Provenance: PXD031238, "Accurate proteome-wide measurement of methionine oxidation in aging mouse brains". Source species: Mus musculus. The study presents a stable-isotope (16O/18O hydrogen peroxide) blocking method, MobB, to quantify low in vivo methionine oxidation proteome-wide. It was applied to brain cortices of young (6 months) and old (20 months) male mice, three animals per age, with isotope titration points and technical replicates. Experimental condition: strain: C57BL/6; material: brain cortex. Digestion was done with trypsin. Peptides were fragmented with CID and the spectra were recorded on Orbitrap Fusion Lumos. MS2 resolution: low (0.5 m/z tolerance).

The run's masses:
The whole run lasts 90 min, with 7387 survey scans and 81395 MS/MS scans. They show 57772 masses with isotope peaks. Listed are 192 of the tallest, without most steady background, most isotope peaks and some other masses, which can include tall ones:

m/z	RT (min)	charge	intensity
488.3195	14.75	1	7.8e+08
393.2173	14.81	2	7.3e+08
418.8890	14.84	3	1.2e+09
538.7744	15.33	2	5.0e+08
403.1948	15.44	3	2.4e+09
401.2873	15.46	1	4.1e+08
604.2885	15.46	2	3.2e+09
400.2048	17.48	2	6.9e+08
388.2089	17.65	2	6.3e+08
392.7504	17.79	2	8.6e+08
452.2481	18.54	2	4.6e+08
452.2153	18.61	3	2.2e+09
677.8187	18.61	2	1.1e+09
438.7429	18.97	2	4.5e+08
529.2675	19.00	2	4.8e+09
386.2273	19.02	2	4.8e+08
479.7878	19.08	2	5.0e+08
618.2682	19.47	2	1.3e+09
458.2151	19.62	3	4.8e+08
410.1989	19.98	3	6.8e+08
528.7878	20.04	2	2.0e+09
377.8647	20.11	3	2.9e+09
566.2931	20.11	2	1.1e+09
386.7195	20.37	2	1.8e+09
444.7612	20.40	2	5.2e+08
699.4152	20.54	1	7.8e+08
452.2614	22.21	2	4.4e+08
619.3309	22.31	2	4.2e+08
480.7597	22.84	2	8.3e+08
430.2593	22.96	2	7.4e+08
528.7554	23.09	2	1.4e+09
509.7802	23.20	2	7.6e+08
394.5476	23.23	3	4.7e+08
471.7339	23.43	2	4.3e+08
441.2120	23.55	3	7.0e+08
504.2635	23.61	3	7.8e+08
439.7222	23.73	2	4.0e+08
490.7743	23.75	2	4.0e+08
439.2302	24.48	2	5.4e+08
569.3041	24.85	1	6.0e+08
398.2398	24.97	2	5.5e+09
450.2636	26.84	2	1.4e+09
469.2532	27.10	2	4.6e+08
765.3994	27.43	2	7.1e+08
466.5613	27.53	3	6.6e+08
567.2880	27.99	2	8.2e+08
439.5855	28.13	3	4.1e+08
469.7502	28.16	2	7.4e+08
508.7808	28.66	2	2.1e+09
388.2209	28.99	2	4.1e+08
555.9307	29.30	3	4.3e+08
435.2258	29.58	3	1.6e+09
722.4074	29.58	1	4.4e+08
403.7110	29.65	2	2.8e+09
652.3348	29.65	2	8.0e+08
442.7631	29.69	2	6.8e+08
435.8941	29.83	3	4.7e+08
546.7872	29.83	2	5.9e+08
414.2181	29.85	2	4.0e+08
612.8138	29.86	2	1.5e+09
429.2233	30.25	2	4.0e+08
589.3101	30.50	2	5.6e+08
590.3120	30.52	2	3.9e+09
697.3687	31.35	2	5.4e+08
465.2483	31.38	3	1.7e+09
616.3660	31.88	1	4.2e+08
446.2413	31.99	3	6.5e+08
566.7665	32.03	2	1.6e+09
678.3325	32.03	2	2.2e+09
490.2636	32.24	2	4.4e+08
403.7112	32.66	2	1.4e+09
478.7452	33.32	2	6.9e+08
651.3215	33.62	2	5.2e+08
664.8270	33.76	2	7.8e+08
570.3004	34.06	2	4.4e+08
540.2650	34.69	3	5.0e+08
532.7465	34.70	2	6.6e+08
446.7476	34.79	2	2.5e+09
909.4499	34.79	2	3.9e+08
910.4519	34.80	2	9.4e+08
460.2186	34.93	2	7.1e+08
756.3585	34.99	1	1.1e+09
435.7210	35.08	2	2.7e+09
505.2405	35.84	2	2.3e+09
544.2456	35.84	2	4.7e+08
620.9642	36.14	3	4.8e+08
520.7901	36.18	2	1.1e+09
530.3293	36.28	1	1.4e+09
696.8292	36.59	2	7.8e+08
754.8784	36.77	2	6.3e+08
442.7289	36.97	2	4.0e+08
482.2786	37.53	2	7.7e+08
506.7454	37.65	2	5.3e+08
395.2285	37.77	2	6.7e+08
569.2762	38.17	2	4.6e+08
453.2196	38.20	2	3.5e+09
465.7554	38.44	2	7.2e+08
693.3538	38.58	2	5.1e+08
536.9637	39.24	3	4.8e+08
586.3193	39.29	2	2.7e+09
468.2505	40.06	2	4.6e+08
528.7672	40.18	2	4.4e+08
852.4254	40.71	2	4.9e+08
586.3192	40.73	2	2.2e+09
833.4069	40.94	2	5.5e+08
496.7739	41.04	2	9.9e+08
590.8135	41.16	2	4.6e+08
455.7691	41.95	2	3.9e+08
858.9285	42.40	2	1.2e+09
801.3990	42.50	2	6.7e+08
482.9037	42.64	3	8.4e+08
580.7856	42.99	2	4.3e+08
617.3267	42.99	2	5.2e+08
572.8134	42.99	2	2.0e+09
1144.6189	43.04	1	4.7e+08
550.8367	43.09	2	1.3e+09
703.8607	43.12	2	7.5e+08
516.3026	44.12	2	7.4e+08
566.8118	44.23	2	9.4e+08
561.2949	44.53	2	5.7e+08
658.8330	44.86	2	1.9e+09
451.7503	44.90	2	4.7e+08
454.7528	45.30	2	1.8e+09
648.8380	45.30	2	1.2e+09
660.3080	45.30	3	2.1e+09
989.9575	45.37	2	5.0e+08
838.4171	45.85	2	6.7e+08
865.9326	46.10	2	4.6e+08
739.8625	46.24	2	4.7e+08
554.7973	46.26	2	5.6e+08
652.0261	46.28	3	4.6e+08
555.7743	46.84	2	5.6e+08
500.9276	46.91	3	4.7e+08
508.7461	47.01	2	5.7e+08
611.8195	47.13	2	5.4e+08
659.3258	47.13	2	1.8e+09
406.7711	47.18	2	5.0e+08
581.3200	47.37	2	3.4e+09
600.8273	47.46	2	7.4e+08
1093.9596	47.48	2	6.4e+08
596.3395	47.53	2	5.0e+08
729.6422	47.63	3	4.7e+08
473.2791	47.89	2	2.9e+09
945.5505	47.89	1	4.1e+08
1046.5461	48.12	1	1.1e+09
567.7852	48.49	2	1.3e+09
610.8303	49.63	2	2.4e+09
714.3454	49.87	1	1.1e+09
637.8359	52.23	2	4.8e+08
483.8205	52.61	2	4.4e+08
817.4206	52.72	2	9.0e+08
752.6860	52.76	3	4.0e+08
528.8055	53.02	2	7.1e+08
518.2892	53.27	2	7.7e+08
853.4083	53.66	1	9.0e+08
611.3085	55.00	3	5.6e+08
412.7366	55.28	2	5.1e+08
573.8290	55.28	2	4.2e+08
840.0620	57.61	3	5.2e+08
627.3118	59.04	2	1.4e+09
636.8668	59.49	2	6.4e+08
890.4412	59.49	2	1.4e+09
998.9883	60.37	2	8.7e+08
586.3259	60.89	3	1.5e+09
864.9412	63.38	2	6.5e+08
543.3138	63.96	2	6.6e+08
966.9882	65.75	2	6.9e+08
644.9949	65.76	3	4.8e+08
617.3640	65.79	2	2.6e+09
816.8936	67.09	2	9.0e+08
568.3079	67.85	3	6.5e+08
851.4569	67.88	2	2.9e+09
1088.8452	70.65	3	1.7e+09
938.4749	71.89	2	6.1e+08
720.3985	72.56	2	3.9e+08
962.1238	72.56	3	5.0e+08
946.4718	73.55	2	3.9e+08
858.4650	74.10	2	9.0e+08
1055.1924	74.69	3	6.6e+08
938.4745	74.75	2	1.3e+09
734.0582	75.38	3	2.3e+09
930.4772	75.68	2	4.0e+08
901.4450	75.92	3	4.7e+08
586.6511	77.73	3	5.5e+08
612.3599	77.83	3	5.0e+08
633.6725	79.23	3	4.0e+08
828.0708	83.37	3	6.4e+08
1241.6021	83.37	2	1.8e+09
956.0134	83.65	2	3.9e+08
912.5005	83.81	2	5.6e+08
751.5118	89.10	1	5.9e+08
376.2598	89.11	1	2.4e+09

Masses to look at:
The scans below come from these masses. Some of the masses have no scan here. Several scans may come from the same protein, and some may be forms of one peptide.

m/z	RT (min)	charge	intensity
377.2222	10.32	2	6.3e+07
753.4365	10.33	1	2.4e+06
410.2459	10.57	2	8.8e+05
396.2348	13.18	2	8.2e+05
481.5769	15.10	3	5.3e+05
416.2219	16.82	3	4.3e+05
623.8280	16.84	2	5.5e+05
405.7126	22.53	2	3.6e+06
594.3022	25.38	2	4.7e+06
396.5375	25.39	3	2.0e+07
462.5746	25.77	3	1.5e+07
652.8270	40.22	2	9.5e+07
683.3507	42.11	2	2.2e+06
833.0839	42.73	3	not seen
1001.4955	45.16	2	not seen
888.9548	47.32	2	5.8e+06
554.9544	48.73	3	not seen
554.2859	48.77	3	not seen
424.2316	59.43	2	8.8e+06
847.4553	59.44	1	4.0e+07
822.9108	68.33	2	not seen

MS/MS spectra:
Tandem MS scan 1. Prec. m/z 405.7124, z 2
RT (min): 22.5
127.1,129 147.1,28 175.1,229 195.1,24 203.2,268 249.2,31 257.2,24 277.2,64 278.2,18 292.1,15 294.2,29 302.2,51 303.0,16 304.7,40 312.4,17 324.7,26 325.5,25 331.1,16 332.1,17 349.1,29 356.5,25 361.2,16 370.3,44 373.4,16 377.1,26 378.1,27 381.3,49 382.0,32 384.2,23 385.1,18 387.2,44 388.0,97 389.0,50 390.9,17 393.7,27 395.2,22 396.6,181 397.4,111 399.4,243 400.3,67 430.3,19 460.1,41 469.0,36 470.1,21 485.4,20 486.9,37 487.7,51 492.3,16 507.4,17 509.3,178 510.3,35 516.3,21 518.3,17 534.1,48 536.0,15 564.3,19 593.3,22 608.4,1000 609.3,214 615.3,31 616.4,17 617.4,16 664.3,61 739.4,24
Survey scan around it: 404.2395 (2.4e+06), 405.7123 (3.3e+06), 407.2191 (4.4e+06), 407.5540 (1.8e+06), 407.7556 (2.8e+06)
Peak annotations: 147.1 = y_1, 175.1 = a_2, 203.2 = b_2, 302.2 = b_3, 304.7 = y_5^2+, 381.3 = y_3, 396.6 = p-18^2+, 509.3 = y_4, 510.3 = y_4 M+1, 593.3 = b_5, 608.4 = y_5, 609.3 = y_5 M+1, 664.3 = b_6, 739.4 = y_6
Best match: AMVQYAK
Probability: 0.99
From: Bridge-like lipid transfer protein family member 3B (Bltp3b, A2RSJ4)

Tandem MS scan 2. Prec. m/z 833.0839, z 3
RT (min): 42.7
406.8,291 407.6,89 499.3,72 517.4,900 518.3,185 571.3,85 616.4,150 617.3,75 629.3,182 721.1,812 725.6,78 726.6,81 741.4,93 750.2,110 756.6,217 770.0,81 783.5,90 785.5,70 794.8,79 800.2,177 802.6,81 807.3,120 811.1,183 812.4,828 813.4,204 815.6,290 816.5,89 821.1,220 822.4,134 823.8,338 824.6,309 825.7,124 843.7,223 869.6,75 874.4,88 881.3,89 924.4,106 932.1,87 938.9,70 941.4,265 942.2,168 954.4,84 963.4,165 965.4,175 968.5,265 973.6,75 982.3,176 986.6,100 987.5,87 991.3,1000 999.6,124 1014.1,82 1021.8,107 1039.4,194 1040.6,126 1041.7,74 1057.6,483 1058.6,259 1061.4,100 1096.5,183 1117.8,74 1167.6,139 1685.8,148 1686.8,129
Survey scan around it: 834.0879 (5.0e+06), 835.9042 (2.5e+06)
Peak annotations: 406.8 = y_8^2+ or b_9^2+, 499.3 = y_5-18, 517.4 = y_5, 518.3 = y_5 M+1, 616.4 = y_6, 617.3 = y_6 M+1, 721.1 = y_14^2+, 741.4 = b_8, 756.6 = y_15^2+, 770.0 = b_17-18^2+, 800.2 = y_16^2+, 812.4 = y_8 or b_9, 843.7 = y_17^2+ or b_18^2+, 924.4 = y_9-17, 941.4 = y_9, 965.4 = y_20^2+, 968.5 = b_11-18, 986.6 = b_11, 991.3 = b_21^2+, 1021.8 = y_21^2+, 1039.4 = b_22^2+ or b_12-18, 1685.8 = y_17 or b_18
Best match: VVN[+0.9840]AAIATASSAPGESEEPVVPSASR
Probability: 0.65
From: Spectrin beta chain (Sptbn2, Q68FG2), if the peptide is right

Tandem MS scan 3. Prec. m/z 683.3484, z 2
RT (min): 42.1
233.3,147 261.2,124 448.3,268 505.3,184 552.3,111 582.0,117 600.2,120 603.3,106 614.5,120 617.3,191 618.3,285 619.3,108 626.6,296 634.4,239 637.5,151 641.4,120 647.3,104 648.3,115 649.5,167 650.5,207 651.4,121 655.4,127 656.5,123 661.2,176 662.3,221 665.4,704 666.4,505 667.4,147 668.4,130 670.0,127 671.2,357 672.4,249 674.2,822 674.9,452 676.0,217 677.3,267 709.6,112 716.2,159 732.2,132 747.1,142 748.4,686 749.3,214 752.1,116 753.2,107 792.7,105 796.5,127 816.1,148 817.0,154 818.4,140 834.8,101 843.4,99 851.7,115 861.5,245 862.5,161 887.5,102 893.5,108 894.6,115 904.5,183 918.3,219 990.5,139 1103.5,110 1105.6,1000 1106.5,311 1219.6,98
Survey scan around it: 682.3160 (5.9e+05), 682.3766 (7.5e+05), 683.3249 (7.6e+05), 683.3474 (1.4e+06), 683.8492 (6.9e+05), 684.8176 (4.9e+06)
Peak annotations: 233.3 = a_2, 261.2 = b_2, 448.3 = y_4, 505.3 = b_4, 600.2 = b_5-18, 617.3 = y_6-17, 618.3 = b_5, 619.3 = b_5 M+1, 634.4 = y_6, 674.2 = p-18^2+, 748.4 = y_7, 749.3 = y_7 M+1, 861.5 = y_8, 862.5 = y_8 M+1, 990.5 = y_9, 1105.6 = y_10, 1106.5 = y_10 M+1, 1219.6 = b_11
Best match: FIDEINSVTAEK
Probability: 0.99
From: Serine/threonine-protein kinase ULK2 (Ulk2, Q9QY01)

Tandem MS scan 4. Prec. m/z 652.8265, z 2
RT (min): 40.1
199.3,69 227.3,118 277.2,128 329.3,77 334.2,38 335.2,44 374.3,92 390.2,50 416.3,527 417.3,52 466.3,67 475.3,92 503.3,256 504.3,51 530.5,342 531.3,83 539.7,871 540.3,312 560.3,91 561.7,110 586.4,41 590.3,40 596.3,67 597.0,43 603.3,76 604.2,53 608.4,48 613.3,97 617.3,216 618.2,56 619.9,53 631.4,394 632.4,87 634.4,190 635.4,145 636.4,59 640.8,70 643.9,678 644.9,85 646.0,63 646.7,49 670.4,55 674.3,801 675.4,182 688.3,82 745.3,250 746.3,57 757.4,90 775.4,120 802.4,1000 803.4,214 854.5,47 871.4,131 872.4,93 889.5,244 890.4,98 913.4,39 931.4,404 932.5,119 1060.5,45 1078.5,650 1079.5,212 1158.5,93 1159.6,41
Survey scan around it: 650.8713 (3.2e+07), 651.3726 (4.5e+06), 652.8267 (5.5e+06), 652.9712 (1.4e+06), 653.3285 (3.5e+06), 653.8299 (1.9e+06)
Peak annotations: 199.3 = a_2, 227.3 = b_2, 374.3 = b_3, 416.3 = y_4, 417.3 = y_4 M+1, 466.3 = y_10^2+, 475.3 = a_4, 503.3 = b_4, 504.3 = b_4 M+1, 530.5 = y_5, 531.3 = y_5 M+1, 539.7 = y_11^2+, 560.3 = b_5, 596.3 = y_12^2+, 603.3 = a_6, 613.3 = b_6-18, 617.3 = y_6, 618.2 = y_6 M+1, 631.4 = b_6, 632.4 = b_6 M+1, 643.9 = p-18^2+, 670.4 = b_7-18, 674.3 = y_7, 675.4 = y_7 M+1, 688.3 = b_7, 745.3 = y_8, 746.3 = y_8 M+1, 757.4 = b_8-18, 775.4 = b_8, 802.4 = y_9, 803.4 = y_9 M+1, 871.4 = b_9-18, 889.5 = b_9, 890.4 = b_9 M+1, 913.4 = y_10-18, 931.4 = y_10, 932.5 = y_10 M+1, 1060.5 = y_11-18, 1078.5 = y_11, 1079.5 = y_11 M+1, 1158.5 = b_12, 1159.6 = b_12 M+1
Best match: LLFEGAGSNPGDK
Probability: 0.99
From: V-type proton ATPase subunit d 1 (Atp6v0d1, P51863)

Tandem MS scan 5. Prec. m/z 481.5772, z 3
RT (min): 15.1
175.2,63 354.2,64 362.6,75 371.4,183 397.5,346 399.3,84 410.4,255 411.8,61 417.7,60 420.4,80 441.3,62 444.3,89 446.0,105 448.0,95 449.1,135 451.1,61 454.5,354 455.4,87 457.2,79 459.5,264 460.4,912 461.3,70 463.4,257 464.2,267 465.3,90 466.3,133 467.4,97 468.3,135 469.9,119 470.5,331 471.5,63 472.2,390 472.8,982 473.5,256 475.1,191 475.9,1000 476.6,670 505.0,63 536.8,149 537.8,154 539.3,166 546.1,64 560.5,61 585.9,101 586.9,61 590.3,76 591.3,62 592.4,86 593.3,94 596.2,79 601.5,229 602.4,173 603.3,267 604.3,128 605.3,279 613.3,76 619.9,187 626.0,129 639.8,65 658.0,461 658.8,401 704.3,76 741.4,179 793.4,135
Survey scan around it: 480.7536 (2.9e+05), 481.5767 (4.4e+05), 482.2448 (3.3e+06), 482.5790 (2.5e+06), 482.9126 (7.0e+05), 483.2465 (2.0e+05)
Peak annotations: 175.2 = y_1, 354.2 = b_3-17, 371.4 = b_7^2+ or b_3, 399.3 = y_3, 411.8 = b_8-18^2+, 457.2 = a_5, 468.3 = b_5-17, 475.9 = p-18^3+, 536.8 = y_10^2+, 546.1 = y_4, 601.5 = y_11^2+, 603.3 = y_5, 604.3 = y_5 M+1, 613.3 = b_6, 626.0 = b_12-18^2+, 658.0 = y_12^2+, 741.4 = b_7
Best match: KLEGGQQVGM[+15.9949]HSR
Probability: 0.99
From: Serine/threonine-protein kinase Nek9 (Nek9, Q8K1R7)

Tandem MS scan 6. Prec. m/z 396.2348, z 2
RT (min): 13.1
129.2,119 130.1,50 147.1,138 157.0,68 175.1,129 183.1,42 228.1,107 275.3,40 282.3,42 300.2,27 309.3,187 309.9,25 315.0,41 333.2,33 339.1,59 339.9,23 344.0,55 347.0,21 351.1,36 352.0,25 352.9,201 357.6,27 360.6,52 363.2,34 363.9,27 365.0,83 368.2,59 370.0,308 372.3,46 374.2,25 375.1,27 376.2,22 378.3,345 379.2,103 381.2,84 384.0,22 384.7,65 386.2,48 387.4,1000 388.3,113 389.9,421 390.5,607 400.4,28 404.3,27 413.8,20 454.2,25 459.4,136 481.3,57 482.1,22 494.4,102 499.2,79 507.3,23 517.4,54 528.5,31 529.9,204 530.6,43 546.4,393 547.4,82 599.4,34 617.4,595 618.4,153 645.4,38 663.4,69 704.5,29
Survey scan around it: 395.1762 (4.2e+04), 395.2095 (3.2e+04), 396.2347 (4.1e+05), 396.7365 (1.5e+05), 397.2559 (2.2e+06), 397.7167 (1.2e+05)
Peak annotations: 129.2 = y_1-18, 147.1 = y_1 or a_2, 157.0 = b_2-18, 175.1 = b_2, 228.1 = b_3-18, 275.3 = y_2, 309.3 = y_6^2+, 333.2 = b_4, 352.9 = y_7^2+, 386.2 = b_5-18, 387.4 = p-18^2+, 388.3 = y_3, 404.3 = b_5, 459.4 = y_4, 499.2 = b_6-18, 517.4 = b_6, 546.4 = y_5, 547.4 = y_5 M+1, 599.4 = y_6-18, 617.4 = y_6, 618.4 = y_6 M+1, 645.4 = b_7, 704.5 = y_7
Best match: SSASALKK
Probability: 0.99
From: Zinc finger protein 638 (Znf638, Q61464)

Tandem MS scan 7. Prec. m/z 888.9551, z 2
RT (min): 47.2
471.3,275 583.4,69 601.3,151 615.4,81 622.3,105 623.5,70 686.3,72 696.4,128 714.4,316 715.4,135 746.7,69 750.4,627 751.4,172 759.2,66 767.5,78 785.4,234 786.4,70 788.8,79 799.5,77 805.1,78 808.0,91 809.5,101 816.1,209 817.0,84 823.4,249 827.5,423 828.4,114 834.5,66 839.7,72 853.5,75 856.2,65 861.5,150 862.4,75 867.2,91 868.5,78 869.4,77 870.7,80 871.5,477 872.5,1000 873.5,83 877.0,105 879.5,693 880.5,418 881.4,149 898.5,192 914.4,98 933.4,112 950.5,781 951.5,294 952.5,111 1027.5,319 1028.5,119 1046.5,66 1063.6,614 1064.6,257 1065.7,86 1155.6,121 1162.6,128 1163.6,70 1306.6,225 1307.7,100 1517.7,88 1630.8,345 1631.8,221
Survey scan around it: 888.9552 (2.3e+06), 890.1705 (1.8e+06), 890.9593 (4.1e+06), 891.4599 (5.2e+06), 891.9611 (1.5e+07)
Peak annotations: 471.3 = y_4, 615.4 = b_6, 622.3 = y_5, 686.3 = a_7, 696.4 = b_7-18, 714.4 = b_7, 715.4 = b_7 M+1, 750.4 = y_6, 751.4 = y_6 M+1, 788.8 = y_14^2+, 799.5 = a_8, 809.5 = b_8-18, 816.1 = b_15^2+, 823.4 = y_15-18^2+, 827.5 = b_8, 828.4 = b_8 M+1, 861.5 = y_7-18, 879.5 = y_7, 898.5 = b_9, 933.4 = y_8-17, 950.5 = y_8, 951.5 = y_8 M+1, 1027.5 = b_10, 1028.5 = b_10 M+1, 1046.5 = y_9-17, 1063.6 = y_9, 1064.6 = y_9 M+1, 1155.6 = b_11, 1162.6 = y_10, 1163.6 = y_10 M+1, 1306.6 = b_12, 1307.7 = b_12 M+1, 1517.7 = b_14, 1630.8 = b_15, 1631.8 = b_15 M+1
Best match: ISGDLEVLAEKC[+47.9847]PNLK
Probability: 0.90
From: Acidic leucine-rich nuclear phosphoprotein 32 family member A (Anp32a, O35381) (or a close relative)

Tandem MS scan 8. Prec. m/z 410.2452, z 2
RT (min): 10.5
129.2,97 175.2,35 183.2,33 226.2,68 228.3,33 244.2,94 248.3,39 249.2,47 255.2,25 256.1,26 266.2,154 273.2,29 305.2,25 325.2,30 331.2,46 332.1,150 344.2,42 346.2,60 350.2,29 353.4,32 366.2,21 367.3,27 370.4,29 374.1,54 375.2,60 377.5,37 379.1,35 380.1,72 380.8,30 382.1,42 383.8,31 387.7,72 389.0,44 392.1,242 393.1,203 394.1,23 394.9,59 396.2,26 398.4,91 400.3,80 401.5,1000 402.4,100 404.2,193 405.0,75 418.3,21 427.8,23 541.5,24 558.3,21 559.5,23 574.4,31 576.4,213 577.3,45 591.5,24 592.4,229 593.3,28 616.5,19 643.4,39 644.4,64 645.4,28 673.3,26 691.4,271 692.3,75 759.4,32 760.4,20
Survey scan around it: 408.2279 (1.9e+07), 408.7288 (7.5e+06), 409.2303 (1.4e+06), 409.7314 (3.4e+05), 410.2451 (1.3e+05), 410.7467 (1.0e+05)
Peak annotations: 129.2 = y_1-18, 226.2 = y_2-18, 228.3 = b_2, 244.2 = y_2, 325.2 = b_4-17, 401.5 = p-18^2+, 558.3 = b_6-18, 576.4 = b_6, 577.3 = b_6 M+1, 592.4 = y_6, 593.3 = y_6 M+1, 691.4 = y_7, 692.3 = y_7 M+1
Best match: KVGGPHPK
Probability: 0.95
From: Nectin-1 (Nectin1, Q9JKF6)

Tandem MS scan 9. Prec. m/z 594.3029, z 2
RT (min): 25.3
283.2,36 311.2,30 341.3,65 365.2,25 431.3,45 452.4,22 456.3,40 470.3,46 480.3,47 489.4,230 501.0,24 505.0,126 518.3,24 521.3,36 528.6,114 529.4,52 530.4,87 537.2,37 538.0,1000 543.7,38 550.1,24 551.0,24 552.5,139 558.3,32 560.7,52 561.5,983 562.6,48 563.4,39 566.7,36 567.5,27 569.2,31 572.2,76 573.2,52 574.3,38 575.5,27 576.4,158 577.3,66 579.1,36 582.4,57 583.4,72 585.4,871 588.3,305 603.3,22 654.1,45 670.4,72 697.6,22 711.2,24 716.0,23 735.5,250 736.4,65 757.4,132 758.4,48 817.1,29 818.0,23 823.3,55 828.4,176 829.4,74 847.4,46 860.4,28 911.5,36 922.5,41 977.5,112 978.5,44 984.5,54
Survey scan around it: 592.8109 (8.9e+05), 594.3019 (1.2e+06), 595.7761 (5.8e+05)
Peak annotations: 341.3 = y_3, 470.3 = y_4, 583.4 = y_5, 603.3 = b_6, 670.4 = y_6, 757.4 = y_7, 758.4 = y_7 M+1, 828.4 = y_8, 829.4 = y_8 M+1
Best match: LPM[+15.9949]ASSLEHGK at M+2
Probability: 0.95
From: Spectrin beta chain (Sptbn2, Q68FG2)

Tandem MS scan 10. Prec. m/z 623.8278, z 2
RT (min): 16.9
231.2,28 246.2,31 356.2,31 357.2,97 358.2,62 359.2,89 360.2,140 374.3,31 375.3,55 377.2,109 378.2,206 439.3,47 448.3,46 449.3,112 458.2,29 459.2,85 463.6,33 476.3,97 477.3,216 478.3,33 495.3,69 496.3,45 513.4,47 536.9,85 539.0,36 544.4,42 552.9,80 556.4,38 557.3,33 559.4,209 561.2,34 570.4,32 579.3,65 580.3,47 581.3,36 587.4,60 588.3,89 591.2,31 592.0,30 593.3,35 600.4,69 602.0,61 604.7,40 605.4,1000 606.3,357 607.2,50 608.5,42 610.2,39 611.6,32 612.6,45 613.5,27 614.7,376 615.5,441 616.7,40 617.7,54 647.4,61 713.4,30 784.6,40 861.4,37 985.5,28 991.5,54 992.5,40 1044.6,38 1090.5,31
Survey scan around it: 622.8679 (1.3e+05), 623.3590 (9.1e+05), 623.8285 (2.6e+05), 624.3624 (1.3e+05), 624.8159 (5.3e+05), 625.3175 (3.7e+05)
Peak annotations: 357.2 = b_3, 359.2 = y_3-17, 536.9 = b_10^2+ or y_10-18^2+, 600.4 = b_5, 614.7 = p-18^2+, 647.4 = y_6, 713.4 = b_6, 784.6 = b_7, 985.5 = b_9, 991.5 = y_9, 992.5 = y_9 M+1, 1090.5 = y_10
Best match: RVTNEIASNSR
Probability: 0.99
From: DNA repair endonuclease XPF (Ercc4, Q9QZD4)

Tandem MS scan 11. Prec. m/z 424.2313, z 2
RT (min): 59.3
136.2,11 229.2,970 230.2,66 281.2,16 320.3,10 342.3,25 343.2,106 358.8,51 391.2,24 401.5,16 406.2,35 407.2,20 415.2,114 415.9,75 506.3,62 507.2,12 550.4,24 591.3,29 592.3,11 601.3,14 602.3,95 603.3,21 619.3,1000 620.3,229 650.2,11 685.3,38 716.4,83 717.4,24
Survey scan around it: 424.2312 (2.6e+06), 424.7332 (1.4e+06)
Peak annotations: 229.2 = y_2 or b_2, 342.3 = y_3, 343.2 = b_3, 415.2 = p-18^2+, 506.3 = b_4, 507.2 = b_4 M+1, 591.3 = a_5, 602.3 = b_5-17, 603.3 = b_5-17 M+1, 619.3 = y_5, 620.3 = y_5 M+1, 716.4 = b_6
Best match: IDNYIPI
Probability: 0.98
From: V-type proton ATPase subunit d 1 (Atp6v0d1, P51863)

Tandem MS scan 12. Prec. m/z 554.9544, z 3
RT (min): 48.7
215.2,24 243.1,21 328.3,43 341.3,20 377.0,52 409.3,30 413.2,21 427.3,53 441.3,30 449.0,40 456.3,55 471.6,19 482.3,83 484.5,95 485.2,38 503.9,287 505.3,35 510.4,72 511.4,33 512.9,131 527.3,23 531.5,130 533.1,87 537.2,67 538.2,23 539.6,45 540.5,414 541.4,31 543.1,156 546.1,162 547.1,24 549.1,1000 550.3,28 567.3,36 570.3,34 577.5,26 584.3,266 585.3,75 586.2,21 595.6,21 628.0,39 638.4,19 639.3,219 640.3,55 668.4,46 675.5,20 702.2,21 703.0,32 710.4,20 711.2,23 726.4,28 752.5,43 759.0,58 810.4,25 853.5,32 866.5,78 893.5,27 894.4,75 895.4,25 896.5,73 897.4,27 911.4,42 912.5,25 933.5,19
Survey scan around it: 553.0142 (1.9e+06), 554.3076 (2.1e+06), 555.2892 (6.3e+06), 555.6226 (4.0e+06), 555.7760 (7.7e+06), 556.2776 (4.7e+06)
Peak annotations: 485.2 = b_4, 503.9 = b_9-18^2+, 512.9 = b_9^2+, 549.1 = p-17^3+, 584.3 = b_5, 585.3 = b_5 M+1, 710.4 = y_12^2+, 810.4 = b_7, 911.4 = b_8, 912.5 = b_8 M+1
Best match: LQDQVPETIETLM[+15.9949]K at M+2
Probability: 0.55
From: Phospholipid-transporting ATPase IA (Atp8a1, P70704), if the peptide is right

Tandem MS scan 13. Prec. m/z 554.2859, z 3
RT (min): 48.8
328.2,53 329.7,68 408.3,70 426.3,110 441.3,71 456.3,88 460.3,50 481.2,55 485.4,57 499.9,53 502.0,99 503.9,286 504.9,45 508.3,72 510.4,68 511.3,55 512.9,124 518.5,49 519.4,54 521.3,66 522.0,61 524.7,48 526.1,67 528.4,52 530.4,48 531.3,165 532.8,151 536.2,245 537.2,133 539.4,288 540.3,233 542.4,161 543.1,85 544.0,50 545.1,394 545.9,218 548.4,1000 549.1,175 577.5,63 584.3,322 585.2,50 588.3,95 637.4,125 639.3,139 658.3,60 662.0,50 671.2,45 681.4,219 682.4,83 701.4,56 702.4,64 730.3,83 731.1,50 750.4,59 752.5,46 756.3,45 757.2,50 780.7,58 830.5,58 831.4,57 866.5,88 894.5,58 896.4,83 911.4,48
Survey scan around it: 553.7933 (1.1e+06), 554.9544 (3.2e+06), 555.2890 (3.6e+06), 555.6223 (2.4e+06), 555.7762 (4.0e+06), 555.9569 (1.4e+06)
Peak annotations: 426.3 = y_7^2+, 456.3 = b_8^2+, 503.9 = b_9-18^2+, 508.3 = y_4, 512.9 = b_9^2+, 539.4 = y_9^2+, 548.4 = p-18^3+, 584.3 = b_5, 585.2 = b_5 M+1, 637.4 = y_5, 681.4 = b_6, 682.4 = b_6 M+1, 750.4 = y_6, 911.4 = b_8
Best match: LQDQVPETIETLM[+15.9949]K
Probability: 0.98
From: Phospholipid-transporting ATPase IA (Atp8a1, P70704)

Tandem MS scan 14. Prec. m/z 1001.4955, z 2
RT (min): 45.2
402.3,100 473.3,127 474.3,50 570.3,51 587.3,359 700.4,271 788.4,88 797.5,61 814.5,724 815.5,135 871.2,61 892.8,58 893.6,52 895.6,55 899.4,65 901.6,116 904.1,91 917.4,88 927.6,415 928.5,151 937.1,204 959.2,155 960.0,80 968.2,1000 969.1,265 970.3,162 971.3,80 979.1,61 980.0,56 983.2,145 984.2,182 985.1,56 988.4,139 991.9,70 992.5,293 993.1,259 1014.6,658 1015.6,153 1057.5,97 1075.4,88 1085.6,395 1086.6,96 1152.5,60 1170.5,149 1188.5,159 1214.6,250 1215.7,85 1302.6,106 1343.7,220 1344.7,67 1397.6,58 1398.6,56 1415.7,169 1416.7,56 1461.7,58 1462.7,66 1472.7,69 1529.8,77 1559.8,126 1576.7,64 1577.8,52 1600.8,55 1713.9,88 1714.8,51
Peak annotations: 402.3 = y_3, 473.3 = y_4, 474.3 = y_4 M+1, 570.3 = y_5-17, 587.3 = y_5, 700.4 = y_6, 788.4 = b_8, 797.5 = y_7-17, 814.5 = y_7, 815.5 = y_7 M+1, 899.4 = b_9-18, 901.6 = y_17^2+, 917.4 = b_9, 927.6 = y_8, 928.5 = y_8 M+1, 988.4 = b_10, 992.5 = p-18^2+, 1014.6 = y_9, 1015.6 = y_9 M+1, 1057.5 = b_11-18, 1075.4 = b_11, 1085.6 = y_10, 1086.6 = y_10 M+1, 1170.5 = b_12-18, 1188.5 = b_12, 1214.6 = y_11, 1215.7 = y_11 M+1, 1302.6 = b_13, 1343.7 = y_12, 1344.7 = y_12 M+1, 1397.6 = b_14-18, 1415.7 = b_14, 1416.7 = b_14 M+1, 1472.7 = y_13, 1529.8 = b_15, 1559.8 = y_14, 1600.8 = b_16, 1713.9 = b_17, 1714.8 = b_17 M+1
Best match: LSGGQSEEEASLNLNAINR
Probability: 0.99
From: Fructose-bisphosphate aldolase C (Aldoc, P05063)

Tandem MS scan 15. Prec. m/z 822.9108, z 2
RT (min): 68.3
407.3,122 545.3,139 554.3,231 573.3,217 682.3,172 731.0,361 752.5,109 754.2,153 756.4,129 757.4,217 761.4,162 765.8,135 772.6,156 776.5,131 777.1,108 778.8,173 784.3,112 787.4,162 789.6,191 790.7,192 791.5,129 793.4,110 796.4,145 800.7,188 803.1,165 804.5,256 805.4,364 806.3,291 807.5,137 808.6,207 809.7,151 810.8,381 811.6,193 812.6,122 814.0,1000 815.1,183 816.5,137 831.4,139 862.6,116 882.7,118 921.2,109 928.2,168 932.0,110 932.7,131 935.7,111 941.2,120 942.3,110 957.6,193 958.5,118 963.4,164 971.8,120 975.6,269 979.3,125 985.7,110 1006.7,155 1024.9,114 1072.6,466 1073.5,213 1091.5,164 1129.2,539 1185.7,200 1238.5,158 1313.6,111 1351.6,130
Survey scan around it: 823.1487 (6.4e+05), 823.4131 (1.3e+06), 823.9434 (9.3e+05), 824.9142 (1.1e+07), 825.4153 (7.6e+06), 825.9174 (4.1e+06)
Peak annotations: 407.3 = y_3, 545.3 = a_5, 554.3 = y_4, 573.3 = b_5, 682.3 = y_5, 731.0 = y_11^2+, 787.4 = y_12^2+, 810.8 = y_6, 811.6 = y_6 M+1, 814.0 = p-18^2+, 957.6 = y_7, 958.5 = y_7 M+1, 963.4 = b_8, 1072.6 = y_8, 1091.5 = b_9, 1185.7 = y_9, 1238.5 = b_10, 1313.6 = y_10, 1351.6 = b_11
Best match: ALM[+15.9949]QLDFQQFLM[+15.9949]K
Probability: 0.99
From: Syndetin (Vps50, Q8CI71)

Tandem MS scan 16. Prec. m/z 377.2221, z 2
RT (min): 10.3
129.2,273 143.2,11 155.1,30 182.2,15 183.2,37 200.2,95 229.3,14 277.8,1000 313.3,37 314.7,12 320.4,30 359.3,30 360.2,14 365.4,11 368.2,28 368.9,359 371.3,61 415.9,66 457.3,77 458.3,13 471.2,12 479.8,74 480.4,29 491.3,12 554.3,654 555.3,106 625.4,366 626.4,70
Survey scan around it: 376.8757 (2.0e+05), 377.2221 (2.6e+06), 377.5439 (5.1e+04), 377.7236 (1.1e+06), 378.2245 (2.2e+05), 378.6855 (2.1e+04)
Peak annotations: 183.2 = b_2-17, 200.2 = b_2, 277.8 = y_5^2+, 313.3 = y_6^2+, 368.2 = p-18^2+, 457.3 = y_4, 458.3 = y_4 M+1, 554.3 = y_5, 555.3 = y_5 M+1, 625.4 = y_6, 626.4 = y_6 M+1
Best match: KAPPQGR
Probability: 0.99
From: Vesicle-fusing ATPase (Nsf, P46460)

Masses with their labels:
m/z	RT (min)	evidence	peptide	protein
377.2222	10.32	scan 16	KAPPQGR	Nsf
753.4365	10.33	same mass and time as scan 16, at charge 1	KAPPQGR	Nsf
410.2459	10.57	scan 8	KVGGPHPK	Nectin1
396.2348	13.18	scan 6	SSASALKK	Znf638
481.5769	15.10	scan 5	KLEGGQQVGM[+15.9949]HSR	Nek9
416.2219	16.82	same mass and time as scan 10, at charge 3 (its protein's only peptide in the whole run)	RVTNEIASNSR	Ercc4 (rests on one peptide)
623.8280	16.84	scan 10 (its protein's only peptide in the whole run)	RVTNEIASNSR	Ercc4 (rests on one peptide)
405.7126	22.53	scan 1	AMVQYAK	Bltp3b
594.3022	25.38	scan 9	LPM[+15.9949]ASSLEHGK at M+2	Sptbn2
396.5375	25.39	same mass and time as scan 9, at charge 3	LPM[+15.9949]ASSLEHGK at M+2	Sptbn2
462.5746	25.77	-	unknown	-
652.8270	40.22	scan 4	LLFEGAGSNPGDK	Atp6v0d1
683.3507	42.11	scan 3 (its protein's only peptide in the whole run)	FIDEINSVTAEK	Ulk2 (rests on one peptide)
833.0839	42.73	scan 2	VVN[+0.9840]AAIATASSAPGESEEPVVPSASR (uncertain)	Sptbn2, if the peptide is right
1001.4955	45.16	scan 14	LSGGQSEEEASLNLNAINR	Aldoc
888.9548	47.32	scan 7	ISGDLEVLAEKC[+47.9847]PNLK	Anp32a (or a close relative)
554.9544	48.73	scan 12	LQDQVPETIETLM[+15.9949]K at M+2 (uncertain)	Atp8a1, if the peptide is right
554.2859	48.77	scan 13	LQDQVPETIETLM[+15.9949]K	Atp8a1
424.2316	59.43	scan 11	IDNYIPI	Atp6v0d1
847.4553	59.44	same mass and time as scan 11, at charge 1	IDNYIPI	Atp6v0d1
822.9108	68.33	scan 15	ALM[+15.9949]QLDFQQFLM[+15.9949]K	Vps50

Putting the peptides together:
- Scans 4 and 11: 2 peptides of V-type proton ATPase subunit d 1 (Atp6v0d1, P51863). These scans cover residues 276-288 and 344-350 of its 351 residues.